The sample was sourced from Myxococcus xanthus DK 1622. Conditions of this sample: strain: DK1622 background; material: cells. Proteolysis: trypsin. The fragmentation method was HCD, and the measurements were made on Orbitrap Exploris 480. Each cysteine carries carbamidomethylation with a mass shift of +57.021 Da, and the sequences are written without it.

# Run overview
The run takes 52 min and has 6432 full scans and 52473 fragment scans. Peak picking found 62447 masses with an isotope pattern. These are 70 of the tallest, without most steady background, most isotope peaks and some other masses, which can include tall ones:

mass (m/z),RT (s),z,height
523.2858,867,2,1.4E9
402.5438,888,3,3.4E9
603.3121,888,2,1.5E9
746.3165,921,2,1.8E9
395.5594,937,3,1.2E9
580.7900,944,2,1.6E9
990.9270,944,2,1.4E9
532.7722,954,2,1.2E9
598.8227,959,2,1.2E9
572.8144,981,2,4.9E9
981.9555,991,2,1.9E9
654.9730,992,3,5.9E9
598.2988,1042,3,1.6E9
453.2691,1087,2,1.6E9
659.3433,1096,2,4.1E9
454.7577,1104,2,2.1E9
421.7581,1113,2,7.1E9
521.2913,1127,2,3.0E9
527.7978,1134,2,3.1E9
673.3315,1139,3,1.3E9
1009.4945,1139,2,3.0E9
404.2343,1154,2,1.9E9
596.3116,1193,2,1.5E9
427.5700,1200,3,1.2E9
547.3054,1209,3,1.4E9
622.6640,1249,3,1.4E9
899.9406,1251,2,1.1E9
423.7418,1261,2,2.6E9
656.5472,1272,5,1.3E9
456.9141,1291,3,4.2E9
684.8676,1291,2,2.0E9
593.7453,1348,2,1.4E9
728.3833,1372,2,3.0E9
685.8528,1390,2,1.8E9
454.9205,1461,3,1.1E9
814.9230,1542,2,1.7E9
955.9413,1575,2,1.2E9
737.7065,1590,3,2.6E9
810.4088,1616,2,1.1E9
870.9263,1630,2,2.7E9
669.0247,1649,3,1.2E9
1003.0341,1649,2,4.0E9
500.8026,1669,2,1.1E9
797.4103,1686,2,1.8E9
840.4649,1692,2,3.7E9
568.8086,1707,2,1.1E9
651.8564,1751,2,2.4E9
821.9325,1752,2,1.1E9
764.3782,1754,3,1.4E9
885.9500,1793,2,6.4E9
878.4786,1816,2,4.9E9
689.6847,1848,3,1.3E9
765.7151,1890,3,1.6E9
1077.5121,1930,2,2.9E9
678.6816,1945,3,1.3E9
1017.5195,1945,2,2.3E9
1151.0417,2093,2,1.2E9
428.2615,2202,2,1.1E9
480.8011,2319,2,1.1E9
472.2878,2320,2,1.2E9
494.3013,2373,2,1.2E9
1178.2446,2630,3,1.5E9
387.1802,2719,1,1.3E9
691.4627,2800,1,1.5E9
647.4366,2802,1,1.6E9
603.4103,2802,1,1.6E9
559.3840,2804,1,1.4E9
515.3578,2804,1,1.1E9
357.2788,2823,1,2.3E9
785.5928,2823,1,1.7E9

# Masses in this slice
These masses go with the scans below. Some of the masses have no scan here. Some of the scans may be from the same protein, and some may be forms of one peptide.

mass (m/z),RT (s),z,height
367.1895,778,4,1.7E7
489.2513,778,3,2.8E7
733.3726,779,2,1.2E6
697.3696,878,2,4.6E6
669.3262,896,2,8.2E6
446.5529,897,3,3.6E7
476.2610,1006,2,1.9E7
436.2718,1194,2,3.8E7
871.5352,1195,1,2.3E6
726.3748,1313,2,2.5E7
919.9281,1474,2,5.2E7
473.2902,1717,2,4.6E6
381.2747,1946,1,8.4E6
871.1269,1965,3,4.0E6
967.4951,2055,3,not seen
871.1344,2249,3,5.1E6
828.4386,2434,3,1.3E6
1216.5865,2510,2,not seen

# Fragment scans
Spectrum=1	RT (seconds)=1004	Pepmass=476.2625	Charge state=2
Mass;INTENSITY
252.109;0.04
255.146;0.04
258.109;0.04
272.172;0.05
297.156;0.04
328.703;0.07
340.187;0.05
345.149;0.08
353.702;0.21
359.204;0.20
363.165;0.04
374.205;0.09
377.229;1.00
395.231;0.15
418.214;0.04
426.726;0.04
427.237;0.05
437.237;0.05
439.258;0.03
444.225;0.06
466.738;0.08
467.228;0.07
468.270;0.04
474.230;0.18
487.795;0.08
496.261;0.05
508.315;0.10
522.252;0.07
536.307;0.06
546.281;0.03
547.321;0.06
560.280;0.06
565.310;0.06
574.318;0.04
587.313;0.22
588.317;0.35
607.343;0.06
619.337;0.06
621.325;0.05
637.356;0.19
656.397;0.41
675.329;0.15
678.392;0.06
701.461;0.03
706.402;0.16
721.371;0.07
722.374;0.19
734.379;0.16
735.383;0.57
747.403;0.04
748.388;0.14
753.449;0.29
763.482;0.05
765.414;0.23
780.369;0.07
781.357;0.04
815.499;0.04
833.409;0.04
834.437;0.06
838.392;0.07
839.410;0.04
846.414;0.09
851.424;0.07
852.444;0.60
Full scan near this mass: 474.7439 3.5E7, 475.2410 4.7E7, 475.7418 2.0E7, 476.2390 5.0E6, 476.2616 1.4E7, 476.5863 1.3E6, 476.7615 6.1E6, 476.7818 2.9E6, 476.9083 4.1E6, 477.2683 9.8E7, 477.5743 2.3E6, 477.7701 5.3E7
Assignments: 395.231 y_3 | 508.315 y_4 | 637.356 y_5 | 765.414 y_6 | 852.444 y_7 | 426.726 y_7++ | 619.337 y_5-H2O | 747.403 y_6-H2O | 748.388 y_6-NH3 | 374.205 y_6-H2O++ | 834.437 y_7-H2O | 418.214 y_7-NH3++ | 297.156 b_3-H2O
Match: VSQEIFTK (highly likely)
Protein: Uncharacterized protein (MXAN_3350, Q1D725)

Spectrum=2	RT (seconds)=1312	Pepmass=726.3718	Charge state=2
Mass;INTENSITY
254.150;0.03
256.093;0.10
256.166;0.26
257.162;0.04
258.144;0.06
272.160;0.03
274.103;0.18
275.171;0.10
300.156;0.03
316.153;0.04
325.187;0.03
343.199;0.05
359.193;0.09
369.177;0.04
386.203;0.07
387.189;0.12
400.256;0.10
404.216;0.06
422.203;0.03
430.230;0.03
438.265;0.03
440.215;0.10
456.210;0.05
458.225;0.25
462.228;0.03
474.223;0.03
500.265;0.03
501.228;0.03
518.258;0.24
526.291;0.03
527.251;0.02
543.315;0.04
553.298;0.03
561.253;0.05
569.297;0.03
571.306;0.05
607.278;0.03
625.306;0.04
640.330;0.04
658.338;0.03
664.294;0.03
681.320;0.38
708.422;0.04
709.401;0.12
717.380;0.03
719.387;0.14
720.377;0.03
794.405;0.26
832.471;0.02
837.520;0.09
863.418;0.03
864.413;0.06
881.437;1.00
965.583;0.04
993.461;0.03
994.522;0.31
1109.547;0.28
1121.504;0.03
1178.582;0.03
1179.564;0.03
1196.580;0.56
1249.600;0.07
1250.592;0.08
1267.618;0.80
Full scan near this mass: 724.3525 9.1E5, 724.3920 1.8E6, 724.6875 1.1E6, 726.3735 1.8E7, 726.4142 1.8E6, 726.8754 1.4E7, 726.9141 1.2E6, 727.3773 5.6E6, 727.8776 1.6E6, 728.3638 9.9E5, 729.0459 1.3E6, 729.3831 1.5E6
Assignments: 275.171 y_2 | 404.216 y_3 | 518.258 y_4 | 681.320 y_5 | 794.405 y_6 | 881.437 y_7 | 994.522 y_8 | 1109.547 y_9 | 1196.580 y_10 | 1267.618 y_11 | 256.166 b_3 | 343.199 b_4 | 458.225 b_5 | 571.306 b_6 | 658.338 b_7 | 257.162 y_2-H2O | 258.144 y_2-NH3 | 386.203 y_3-H2O | 387.189 y_3-NH3 | 501.228 y_4-NH3 | 664.294 y_5-NH3 | 864.413 y_7-NH3 | 1179.564 y_10-NH3 | 1249.600 y_11-H2O | 1250.592 y_11-NH3 | 625.306 y_11-H2O++ | 325.187 b_4-H2O | 440.215 b_5-H2O | 553.298 b_6-H2O | 640.330 b_7-H2O | 430.230 a_5 | 543.315 a_6 | 254.150 int IAS-H2O | 256.093 int ASD-H2O | 272.160 int IAS | 274.103 int ASD | 316.153 int SDI
Match: AIASDISLYNEQK (almost certain)
Protein: Uncharacterized protein (MXAN_3350, Q1D725)

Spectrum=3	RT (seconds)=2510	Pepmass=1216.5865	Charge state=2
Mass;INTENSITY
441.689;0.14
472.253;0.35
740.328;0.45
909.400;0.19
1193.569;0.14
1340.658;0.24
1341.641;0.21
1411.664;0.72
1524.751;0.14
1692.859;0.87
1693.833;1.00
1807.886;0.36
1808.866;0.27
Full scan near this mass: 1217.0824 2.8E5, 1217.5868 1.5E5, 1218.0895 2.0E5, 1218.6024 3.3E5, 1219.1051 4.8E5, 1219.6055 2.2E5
Assignments: 472.253 y_4 | 1193.569 y_11 | 1411.664 y_13 | 1524.751 y_14 | 1692.859 y_16 | 1807.886 y_17 | 740.328 b_7
Match: YAGYGLDPAIAFDFGTMGLPEAR (highly likely)
Protein: Prepilin-type N-terminal cleavage/methylation domain protein (MXAN_1367, Q1DCJ9)

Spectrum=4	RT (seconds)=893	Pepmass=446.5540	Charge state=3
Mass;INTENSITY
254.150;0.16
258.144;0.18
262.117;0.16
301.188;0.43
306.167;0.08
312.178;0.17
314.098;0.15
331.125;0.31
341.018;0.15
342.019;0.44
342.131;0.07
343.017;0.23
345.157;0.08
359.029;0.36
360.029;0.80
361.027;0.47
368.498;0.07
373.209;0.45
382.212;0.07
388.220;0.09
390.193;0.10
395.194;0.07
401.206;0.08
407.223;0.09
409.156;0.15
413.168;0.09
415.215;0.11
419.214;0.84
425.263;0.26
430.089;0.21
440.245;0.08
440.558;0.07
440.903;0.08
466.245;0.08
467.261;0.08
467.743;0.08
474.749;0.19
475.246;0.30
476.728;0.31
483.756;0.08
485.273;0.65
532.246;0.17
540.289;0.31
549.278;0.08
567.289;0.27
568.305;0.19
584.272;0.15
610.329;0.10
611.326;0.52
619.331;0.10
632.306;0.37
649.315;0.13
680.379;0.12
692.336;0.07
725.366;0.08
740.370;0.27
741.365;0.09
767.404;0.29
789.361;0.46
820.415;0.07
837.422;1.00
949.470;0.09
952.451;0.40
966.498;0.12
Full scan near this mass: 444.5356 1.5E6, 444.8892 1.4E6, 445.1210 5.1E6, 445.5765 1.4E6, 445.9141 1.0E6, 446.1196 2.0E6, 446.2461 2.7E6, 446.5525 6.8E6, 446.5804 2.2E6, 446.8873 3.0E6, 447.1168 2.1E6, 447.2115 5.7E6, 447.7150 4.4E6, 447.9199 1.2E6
Assignments: 312.178 y_2 | 425.263 y_3 | 540.289 y_4 | 611.326 y_5 | 306.167 y_5++ | 740.370 y_6 | 837.422 y_7 | 419.214 y_7++ | 952.451 y_8 | 476.728 y_8++ | 584.272 y_10++ | 258.144 b_3 | 532.246 y_9-NH3++ | 632.306 y_11-NH3++ | 331.125 int SQD | 342.131 int DPE | 413.168 int DPEA
Match: GLSQDPEADLHR (almost certain)
Protein: DNA-binding response regulator (MXAN_5592, Q1D0U2)
Another precursor seems to contribute: NFM(ox)PSPGK (2+, m/z 447.21): 262.117 b_2 | 301.188 y_3 | 388.220 y_4 | 409.156 b_3 | 485.273 y_5

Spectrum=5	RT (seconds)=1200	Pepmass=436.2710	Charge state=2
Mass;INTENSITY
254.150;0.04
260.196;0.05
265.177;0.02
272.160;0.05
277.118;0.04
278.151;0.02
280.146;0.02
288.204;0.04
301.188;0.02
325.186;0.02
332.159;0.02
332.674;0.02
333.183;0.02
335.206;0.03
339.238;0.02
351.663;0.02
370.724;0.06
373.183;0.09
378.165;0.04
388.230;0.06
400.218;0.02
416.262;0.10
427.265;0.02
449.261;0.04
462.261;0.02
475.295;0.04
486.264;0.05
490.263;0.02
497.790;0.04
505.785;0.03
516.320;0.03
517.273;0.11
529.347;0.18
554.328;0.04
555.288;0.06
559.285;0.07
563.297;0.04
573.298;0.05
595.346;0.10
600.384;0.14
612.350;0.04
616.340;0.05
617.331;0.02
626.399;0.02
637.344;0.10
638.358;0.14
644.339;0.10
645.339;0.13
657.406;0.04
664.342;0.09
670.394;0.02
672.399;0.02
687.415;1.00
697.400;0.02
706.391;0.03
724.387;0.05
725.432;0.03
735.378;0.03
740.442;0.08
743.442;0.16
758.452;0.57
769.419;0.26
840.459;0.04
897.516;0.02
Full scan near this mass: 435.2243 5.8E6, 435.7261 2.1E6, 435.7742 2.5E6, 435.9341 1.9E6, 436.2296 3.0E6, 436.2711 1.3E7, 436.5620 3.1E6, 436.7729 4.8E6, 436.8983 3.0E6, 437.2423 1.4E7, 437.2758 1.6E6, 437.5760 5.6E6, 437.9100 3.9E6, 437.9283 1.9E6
Assignments: 288.204 y_2 | 416.262 y_3 | 529.347 y_4 | 265.177 y_4++ | 600.384 y_5 | 687.415 y_6 | 758.452 y_7 | 272.160 b_3 | 670.394 y_6-NH3 | 335.206 y_6-H2O++ | 740.442 y_7-H2O | 370.724 y_7-H2O++ | 254.150 b_3-H2O | 325.186 b_4-H2O | 427.265 precursor-H2O++ | 400.218 int SALQ
Match: IASALQLR (almost certain)
Protein: DNA-binding response regulator (MXAN_5592, Q1D0U2)
Another precursor seems to contribute: RTDLSAFENVR (3+, m/z 436.56): 373.183 b_3 | 388.230 y_3 | 486.264 b_4 | 517.273 y_4 | 573.298 b_5 | 644.339 b_6 | 664.342 y_5 | 735.378 y_6

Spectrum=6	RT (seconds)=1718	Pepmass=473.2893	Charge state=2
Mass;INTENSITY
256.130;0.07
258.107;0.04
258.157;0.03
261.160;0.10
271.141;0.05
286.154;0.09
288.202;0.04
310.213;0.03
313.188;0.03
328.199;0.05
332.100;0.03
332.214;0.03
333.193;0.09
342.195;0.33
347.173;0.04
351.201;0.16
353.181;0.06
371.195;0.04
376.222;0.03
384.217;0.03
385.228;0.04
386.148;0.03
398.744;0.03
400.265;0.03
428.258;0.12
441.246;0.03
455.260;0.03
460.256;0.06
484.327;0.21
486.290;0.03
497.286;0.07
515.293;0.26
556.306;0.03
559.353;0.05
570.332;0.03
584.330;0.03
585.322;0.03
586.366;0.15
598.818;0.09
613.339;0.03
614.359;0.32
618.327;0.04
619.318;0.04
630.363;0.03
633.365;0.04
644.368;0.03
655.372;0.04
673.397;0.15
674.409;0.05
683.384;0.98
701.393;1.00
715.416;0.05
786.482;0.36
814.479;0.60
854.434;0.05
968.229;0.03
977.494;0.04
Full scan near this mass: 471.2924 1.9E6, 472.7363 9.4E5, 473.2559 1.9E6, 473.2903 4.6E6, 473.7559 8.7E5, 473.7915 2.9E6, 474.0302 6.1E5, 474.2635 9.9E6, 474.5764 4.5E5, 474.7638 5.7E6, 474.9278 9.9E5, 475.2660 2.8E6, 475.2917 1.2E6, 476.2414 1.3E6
Assignments: 332.214 y_3 | 258.157 b_2 | 428.258 b_4 | 515.293 b_5 | 614.359 b_6 | 701.393 b_7 | 351.201 b_7++ | 814.479 b_8 | 497.286 b_5-H2O | 683.384 b_7-H2O | 342.195 b_7-H2O++ | 398.744 b_8-H2O++ | 400.265 a_4 | 586.366 a_6 | 673.397 a_7 | 786.482 a_8
Match: RTGLSVSLL (almost certain)
Protein: DNA-binding response regulator (MXAN_5592, Q1D0U2)

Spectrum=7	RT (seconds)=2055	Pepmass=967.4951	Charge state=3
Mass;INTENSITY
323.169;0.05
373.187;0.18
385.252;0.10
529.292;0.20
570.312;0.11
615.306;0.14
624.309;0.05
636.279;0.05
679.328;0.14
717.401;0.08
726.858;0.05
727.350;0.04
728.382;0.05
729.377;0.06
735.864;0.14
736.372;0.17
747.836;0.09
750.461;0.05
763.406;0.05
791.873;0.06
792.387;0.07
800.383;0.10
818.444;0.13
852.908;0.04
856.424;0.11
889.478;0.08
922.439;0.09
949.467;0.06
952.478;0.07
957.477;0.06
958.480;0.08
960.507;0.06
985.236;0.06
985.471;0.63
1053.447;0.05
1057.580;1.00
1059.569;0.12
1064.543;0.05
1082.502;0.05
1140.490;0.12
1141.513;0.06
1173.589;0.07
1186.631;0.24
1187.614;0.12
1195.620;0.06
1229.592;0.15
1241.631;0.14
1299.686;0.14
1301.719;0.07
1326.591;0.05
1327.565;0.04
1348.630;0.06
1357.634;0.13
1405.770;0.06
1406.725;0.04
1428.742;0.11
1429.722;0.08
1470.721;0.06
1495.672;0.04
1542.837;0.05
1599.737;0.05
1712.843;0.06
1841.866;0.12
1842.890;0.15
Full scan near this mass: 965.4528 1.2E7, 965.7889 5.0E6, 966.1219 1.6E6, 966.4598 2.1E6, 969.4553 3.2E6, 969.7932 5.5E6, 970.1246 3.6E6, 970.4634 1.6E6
Assignments: 385.252 y_3 | 717.401 y_6 | 818.444 y_7 | 889.478 y_8 | 1057.580 y_10 | 529.292 y_10++ | 1186.631 y_11 | 1299.686 y_12 | 1428.742 y_13 | 728.382 b_7 | 856.424 b_9 | 985.471 b_10 | 1082.502 b_11 | 1229.592 b_12 | 615.306 b_12++ | 1357.634 b_13 | 679.328 b_13++ | 1470.721 b_14 | 735.864 b_14++ | 800.383 b_15++ | 1712.843 b_16 | 726.858 b_14-H2O++ | 727.350 b_14-NH3++ | 791.873 b_15-NH3++ | 957.477 a_10 | 373.187 int PFQ | 736.372 b_14++ isotope | 958.480 a_10 isotope
Match: RGQLDGTGAEPFQLELEPAATFGQPLR at M+2 (almost certain)
Protein: Prepilin-type N-terminal cleavage/methylation domain protein (MXAN_1367, Q1DCJ9)

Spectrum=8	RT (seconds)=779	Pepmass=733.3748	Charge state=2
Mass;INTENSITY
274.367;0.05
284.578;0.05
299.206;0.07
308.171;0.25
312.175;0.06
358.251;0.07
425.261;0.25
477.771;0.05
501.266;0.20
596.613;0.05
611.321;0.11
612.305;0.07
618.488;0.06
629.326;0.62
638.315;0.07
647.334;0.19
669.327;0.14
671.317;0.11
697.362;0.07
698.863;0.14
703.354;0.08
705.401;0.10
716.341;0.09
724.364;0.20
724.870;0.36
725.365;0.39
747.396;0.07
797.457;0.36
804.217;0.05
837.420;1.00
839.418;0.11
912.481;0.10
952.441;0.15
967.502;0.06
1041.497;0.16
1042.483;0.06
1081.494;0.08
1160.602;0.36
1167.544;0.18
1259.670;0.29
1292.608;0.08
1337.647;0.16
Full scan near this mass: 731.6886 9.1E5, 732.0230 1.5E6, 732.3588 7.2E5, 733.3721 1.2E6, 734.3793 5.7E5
Compared with scan 4, the neutral mass is about 128.09 Da heavier. Recurring here: scan 4's y_2, y_3, y_5, y_7 and y_8.
Assignments: 312.175 y_2 | 425.261 y_3 | 611.321 y_5 | 837.420 y_7 | 952.441 y_8 | 1167.544 y_10 | 1337.647 y_12 | 669.327 y_12++ | 299.206 b_3 | 629.326 b_6 | 1041.497 b_10 | 612.305 b_6-NH3 | 724.364 precursor-H2O++ | 724.870 precursor-NH3++
Match: KGLSQDPEADLHR (almost certain)
Protein: DNA-binding response regulator (MXAN_5592, Q1D0U2)

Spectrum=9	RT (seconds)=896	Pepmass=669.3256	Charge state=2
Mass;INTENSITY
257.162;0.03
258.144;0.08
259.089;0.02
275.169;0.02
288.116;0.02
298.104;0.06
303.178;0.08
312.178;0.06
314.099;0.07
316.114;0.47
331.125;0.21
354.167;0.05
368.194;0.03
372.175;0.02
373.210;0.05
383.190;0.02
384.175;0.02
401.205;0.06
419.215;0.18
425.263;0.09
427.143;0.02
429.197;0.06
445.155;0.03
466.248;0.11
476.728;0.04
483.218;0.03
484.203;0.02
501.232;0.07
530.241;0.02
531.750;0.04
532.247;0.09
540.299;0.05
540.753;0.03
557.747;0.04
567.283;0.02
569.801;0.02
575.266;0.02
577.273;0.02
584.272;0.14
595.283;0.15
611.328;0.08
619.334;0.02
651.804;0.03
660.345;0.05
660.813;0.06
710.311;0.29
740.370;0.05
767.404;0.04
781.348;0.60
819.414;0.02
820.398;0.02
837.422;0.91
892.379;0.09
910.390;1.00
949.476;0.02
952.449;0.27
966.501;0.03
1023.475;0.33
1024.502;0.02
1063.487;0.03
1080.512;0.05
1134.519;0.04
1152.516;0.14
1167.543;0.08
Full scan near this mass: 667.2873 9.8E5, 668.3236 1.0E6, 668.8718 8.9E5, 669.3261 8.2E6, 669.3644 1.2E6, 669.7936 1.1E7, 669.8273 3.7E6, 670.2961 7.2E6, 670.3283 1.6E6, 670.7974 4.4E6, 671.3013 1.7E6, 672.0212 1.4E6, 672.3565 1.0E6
The same neutral mass as scan 4, in a different charge state and at about the same time. The peaks in common include scan 4's y_3, y_5, y_6, y_7, y_7++, y_8, y_8++ and y_10++.
Assignments: 312.178 y_2 | 425.263 y_3 | 611.328 y_5 | 740.370 y_6 | 837.422 y_7 | 419.215 y_7++ | 952.449 y_8 | 476.728 y_8++ | 1080.512 y_9 | 540.753 y_9++ | 1167.543 y_10 | 584.272 y_10++ | 258.144 b_3 | 501.232 b_5 | 819.414 y_7-H2O | 820.398 y_7-NH3 | 1063.487 y_9-NH3 | 531.750 y_9-H2O++ | 532.247 y_9-NH3++ | 575.266 y_10-H2O++ | 368.194 b_4-H2O | 483.218 b_5-H2O | 484.203 b_5-NH3 | 781.348 b_8-NH3 | 660.813 precursor-NH3++ | 331.125 int SQD
Match: GLSQDPEADLHR (almost certain)
Protein: DNA-binding response regulator (MXAN_5592, Q1D0U2)
Another precursor seems to contribute: GEEIEADEYGAR (2+, m/z 669.80): 303.178 y_3 | 316.114 b_3 | 429.197 b_4 | 595.283 y_5 | 710.311 y_6 | 910.390 y_8 | 1023.475 y_9 | 1152.516 y_10

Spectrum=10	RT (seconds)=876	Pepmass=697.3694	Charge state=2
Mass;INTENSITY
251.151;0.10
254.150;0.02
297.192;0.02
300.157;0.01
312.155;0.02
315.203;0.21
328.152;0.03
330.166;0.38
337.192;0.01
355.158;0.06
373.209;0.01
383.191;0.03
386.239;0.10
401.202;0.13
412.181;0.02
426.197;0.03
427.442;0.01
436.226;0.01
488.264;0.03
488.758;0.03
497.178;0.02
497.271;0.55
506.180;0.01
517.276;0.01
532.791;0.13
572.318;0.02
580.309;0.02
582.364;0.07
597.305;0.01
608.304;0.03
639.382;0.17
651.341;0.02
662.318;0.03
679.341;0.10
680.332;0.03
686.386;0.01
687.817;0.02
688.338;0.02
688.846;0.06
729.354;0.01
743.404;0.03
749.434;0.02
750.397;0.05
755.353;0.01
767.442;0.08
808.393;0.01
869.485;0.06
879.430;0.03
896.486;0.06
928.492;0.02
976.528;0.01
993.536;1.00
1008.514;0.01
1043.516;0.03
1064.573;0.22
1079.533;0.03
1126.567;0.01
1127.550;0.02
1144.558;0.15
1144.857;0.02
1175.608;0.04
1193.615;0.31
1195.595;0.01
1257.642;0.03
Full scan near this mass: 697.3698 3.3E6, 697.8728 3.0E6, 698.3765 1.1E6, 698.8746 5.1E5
Assignments: 315.203 y_3 | 386.239 y_4 | 582.364 y_6 | 639.382 y_7 | 767.442 y_8 | 896.486 y_9 | 993.536 y_10 | 497.271 y_10++ | 1064.573 y_11 | 532.791 y_11++ | 1193.615 y_12 | 597.305 y_12++ | 330.166 b_3 | 401.202 b_4 | 755.353 b_7 | 1079.533 b_11 | 297.192 y_3-H2O | 488.264 y_10-H2O++ | 488.758 y_10-NH3++ | 1175.608 y_12-H2O | 312.155 b_3-H2O | 383.191 b_4-H2O | 373.209 a_4 | 254.150 int GPV | 300.157 int VEA | 412.181 int PEQG | 426.197 int APEQ | 608.304 int PEQGPV
Match: TVEAPEQGPVAPAK (almost certain)
Protein: OmpA domain protein (MXAN_3163, Q1D7K7)

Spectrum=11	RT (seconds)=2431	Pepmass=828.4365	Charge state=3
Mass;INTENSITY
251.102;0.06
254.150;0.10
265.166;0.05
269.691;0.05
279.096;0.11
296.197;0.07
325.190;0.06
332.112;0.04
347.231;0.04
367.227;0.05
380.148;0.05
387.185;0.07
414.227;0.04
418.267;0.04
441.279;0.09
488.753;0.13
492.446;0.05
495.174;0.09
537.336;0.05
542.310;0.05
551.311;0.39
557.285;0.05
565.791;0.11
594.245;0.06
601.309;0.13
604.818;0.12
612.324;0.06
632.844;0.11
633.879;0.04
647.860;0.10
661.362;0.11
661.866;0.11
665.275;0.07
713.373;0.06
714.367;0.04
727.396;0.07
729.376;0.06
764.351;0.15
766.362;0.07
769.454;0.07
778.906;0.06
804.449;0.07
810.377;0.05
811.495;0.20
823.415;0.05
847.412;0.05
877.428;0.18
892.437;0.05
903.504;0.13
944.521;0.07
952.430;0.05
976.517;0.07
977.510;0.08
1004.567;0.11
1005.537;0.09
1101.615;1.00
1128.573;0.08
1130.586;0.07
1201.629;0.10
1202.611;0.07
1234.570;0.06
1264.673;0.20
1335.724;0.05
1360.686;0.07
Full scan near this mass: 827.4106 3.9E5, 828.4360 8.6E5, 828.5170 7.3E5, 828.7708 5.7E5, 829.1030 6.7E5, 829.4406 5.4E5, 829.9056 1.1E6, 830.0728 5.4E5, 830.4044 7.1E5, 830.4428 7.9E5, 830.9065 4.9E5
Assignments: 347.231 y_3 | 418.267 y_4 | 804.449 y_8 | 903.504 y_9 | 1004.567 y_10 | 1101.615 y_11 | 551.311 y_11++ | 1264.673 y_12 | 632.844 y_12++ | 1335.724 y_13 | 279.096 b_2 | 380.148 b_3 | 495.174 b_4 | 594.245 b_5 | 665.275 b_6 | 764.351 b_7 | 877.428 b_8 | 976.517 b_9 | 542.310 y_11-H2O++ | 1130.586 b_11-H2O | 1201.629 b_12-H2O | 251.102 a_2 | 332.112 int DTD
Match: YDTDVAVIVATAYPTVDTAVASLK (almost certain)
Protein: DNA-binding response regulator (MXAN_5592, Q1D0U2)

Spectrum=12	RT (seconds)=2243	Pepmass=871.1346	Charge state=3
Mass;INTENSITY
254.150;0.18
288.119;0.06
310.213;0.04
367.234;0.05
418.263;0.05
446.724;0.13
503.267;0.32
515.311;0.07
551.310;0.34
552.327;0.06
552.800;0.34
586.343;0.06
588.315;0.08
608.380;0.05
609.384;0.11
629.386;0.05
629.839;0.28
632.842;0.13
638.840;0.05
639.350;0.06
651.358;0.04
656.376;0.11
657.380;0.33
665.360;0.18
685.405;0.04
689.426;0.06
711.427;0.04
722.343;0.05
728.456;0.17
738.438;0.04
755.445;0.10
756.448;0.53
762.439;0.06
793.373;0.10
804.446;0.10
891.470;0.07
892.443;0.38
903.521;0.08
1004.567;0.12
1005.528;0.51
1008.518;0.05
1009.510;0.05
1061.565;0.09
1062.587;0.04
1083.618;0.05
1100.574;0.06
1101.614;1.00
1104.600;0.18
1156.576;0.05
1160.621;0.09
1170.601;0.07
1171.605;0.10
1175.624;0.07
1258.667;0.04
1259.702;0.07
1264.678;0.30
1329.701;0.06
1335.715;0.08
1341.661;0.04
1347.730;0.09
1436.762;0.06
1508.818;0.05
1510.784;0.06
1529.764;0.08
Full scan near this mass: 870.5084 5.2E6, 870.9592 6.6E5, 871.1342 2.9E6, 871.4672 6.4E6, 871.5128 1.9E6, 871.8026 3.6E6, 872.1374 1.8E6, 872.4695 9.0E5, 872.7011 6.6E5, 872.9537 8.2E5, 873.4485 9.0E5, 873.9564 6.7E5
Relative to scan 11, this peptide measures about 128.09 Da heavier. The peaks in common include that scan's y_8, y_9, y_10, y_11, y_11++, y_12, y_12++ and y_13. Moved by the same mass: that scan's b_5 to 722.343 (b_6 here), b_6 to 793.373 (b_7 here), b_7 to 892.443 (b_8 here), b_8 to 1005.528 (b_9 here), b_9 to 1104.600 (b_10 here).
Assignments: 418.263 y_4 | 689.426 y_7 | 804.446 y_8 | 903.521 y_9 | 1004.567 y_10 | 1101.614 y_11 | 551.310 y_11++ | 1264.678 y_12 | 632.842 y_12++ | 1335.715 y_13 | 1436.762 y_14 | 1160.621 y_23++ | 722.343 b_6 | 793.373 b_7 | 892.443 b_8 | 446.724 b_8++ | 1005.528 b_9 | 503.267 b_9++ | 1104.600 b_10 | 552.800 b_10++ | 1175.624 b_11 | 588.315 b_11++ | 638.840 b_12++ | 1347.730 b_13 | 1510.784 b_14 | 1083.618 y_11-H2O | 1258.667 b_12-H2O | 629.839 b_12-H2O++ | 1329.701 b_13-H2O | 665.360 b_13-H2O++ | 288.119 int DTA
Match: KYDTDVAVIVATAYPTVDTAVASLK (almost certain)
Protein: DNA-binding response regulator (MXAN_5592, Q1D0U2)

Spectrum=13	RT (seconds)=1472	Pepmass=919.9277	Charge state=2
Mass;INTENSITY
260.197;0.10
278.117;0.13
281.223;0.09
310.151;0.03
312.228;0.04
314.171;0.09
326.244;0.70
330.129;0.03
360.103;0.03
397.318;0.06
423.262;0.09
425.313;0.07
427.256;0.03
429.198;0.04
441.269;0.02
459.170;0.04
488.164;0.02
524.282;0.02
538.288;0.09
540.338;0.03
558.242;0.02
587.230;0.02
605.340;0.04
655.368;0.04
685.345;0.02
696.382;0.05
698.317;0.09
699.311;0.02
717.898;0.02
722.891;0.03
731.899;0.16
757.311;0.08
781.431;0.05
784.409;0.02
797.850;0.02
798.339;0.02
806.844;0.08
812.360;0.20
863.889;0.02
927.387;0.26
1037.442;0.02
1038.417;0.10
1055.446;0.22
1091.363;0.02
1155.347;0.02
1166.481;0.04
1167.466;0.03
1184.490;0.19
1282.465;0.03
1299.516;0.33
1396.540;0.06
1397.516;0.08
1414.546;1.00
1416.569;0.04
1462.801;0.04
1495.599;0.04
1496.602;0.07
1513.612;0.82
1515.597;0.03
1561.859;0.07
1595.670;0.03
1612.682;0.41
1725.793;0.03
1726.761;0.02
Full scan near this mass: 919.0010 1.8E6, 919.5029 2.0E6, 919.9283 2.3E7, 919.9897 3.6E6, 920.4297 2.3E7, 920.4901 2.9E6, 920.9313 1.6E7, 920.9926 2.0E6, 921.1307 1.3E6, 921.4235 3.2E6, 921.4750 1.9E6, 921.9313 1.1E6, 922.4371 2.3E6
Assignments: 260.197 y_2 | 423.262 y_3 | 538.288 y_4 | 698.317 y_5 | 812.360 y_6 | 927.387 y_7 | 1055.446 y_8 | 1184.490 y_9 | 1299.516 y_10 | 1414.546 y_11 | 1513.612 y_12 | 757.311 y_12++ | 1612.682 y_13 | 806.844 y_13++ | 326.244 b_3 | 425.313 b_4 | 540.338 b_5 | 655.368 b_6 | 784.409 b_7 | 1037.442 y_8-H2O | 1038.417 y_8-NH3 | 1166.481 y_9-H2O | 1167.466 y_9-NH3 | 1396.540 y_11-H2O | 1397.516 y_11-NH3 | 1495.599 y_12-H2O | 397.318 a_4 | 312.228 int LVV | 314.171 int VVD | 330.129 int VDD | 360.103 int DDE | 427.256 int LVVD | 429.198 int VVDD | 459.170 int VDDE | 488.164 int DDEQ | 1496.602 y_12-H2O isotope
Match: ILVVDDEQDNCDYLK (almost certain)
Protein: DNA-binding response regulator (MXAN_5592, Q1D0U2)

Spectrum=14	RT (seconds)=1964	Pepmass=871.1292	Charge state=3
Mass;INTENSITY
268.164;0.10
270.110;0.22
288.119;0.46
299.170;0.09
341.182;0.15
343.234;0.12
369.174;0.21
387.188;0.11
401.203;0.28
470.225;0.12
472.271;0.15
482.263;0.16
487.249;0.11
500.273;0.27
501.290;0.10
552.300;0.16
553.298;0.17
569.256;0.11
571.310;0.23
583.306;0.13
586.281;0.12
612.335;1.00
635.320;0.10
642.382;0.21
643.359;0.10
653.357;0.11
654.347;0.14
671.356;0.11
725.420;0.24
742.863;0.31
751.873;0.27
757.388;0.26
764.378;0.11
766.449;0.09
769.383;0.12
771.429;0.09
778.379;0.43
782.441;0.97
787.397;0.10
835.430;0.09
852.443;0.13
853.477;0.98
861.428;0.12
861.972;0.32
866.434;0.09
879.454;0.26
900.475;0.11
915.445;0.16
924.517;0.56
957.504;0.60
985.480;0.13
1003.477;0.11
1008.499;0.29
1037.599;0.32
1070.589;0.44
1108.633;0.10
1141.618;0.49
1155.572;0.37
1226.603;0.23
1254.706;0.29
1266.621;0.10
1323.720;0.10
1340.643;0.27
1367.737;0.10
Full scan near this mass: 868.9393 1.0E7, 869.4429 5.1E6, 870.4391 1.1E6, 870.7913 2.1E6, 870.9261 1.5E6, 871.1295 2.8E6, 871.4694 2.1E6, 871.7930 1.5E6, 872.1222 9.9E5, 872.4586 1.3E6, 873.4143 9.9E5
Assignments: 343.234 y_3 | 612.335 y_6 | 725.420 y_7 | 782.441 y_8 | 853.477 y_9 | 924.517 y_10 | 1037.599 y_11 | 1108.633 y_12 | 1323.720 y_14 | 401.203 b_4 | 500.273 b_5 | 571.310 b_6 | 915.445 b_10 | 653.357 y_14-H2O++ | 268.164 b_3-H2O | 482.263 b_5-H2O | 553.298 b_6-H2O | 270.110 int PGD | 288.119 int TAD | 369.174 int PGDV | 387.188 int TADV
Match: LTADVAADGTSATLNTALAAGLPGDVPK at M+1 (almost certain)
Protein: Prepilin-type N-terminal cleavage/methylation domain protein (MXAN_1367, Q1DCJ9)

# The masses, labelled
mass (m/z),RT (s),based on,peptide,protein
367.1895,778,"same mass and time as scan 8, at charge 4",KGLSQDPEADLHR,DNA-binding response regulator (Q1D0U2)
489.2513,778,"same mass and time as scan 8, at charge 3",KGLSQDPEADLHR,DNA-binding response regulator (Q1D0U2)
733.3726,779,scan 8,KGLSQDPEADLHR,DNA-binding response regulator (Q1D0U2)
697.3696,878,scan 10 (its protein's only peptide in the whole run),TVEAPEQGPVAPAK,OmpA domain protein (Q1D7K7) (rests on one peptide)
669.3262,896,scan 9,GLSQDPEADLHR,DNA-binding response regulator (Q1D0U2)
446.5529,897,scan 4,GLSQDPEADLHR,DNA-binding response regulator (Q1D0U2)
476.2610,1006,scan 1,VSQEIFTK,Uncharacterized protein (Q1D725)
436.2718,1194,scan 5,IASALQLR,DNA-binding response regulator (Q1D0U2)
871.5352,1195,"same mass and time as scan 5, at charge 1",IASALQLR,DNA-binding response regulator (Q1D0U2)
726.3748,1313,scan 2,AIASDISLYNEQK,Uncharacterized protein (Q1D725)
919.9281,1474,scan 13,ILVVDDEQDNCDYLK,DNA-binding response regulator (Q1D0U2)
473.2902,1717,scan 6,RTGLSVSLL,DNA-binding response regulator (Q1D0U2)
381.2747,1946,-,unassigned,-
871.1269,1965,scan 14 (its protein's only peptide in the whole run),LTADVAADGTSATLNTALAAGLPGDVPK at M+1,Prepilin-type N-terminal cleavage/methylation domain protein (Q1DCJ9) (rests on one peptide)
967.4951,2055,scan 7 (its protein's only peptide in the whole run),RGQLDGTGAEPFQLELEPAATFGQPLR at M+2,Prepilin-type N-terminal cleavage/methylation domain protein (Q1DCJ9) (rests on one peptide)
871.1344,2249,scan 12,KYDTDVAVIVATAYPTVDTAVASLK,DNA-binding response regulator (Q1D0U2)
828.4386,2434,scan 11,YDTDVAVIVATAYPTVDTAVASLK,DNA-binding response regulator (Q1D0U2)
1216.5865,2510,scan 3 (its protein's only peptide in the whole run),YAGYGLDPAIAFDFGTMGLPEAR,Prepilin-type N-terminal cleavage/methylation domain protein (Q1DCJ9) (rests on one peptide)

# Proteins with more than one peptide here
- Scans 1 and 2: 2 peptides of Uncharacterized protein (MXAN_3350, Q1D725). These scans cover residues 15-27 and 56-63 of its 87 residues.
- Scans 3, 7 and 14: 3 peptides of Prepilin-type N-terminal cleavage/methylation domain protein (MXAN_1367, Q1DCJ9). These scans cover residues 68-90, 121-147 and 167-194 of its 395 residues.
- Scans 4, 5, 6, 8, 9, 11, 12 and 13: 7 peptides of DNA-binding response regulator (MXAN_5592, Q1D0U2). These scans cover residues 30-44, 95-119, 146-158, 181-189 and 207-214 of its 222 residues.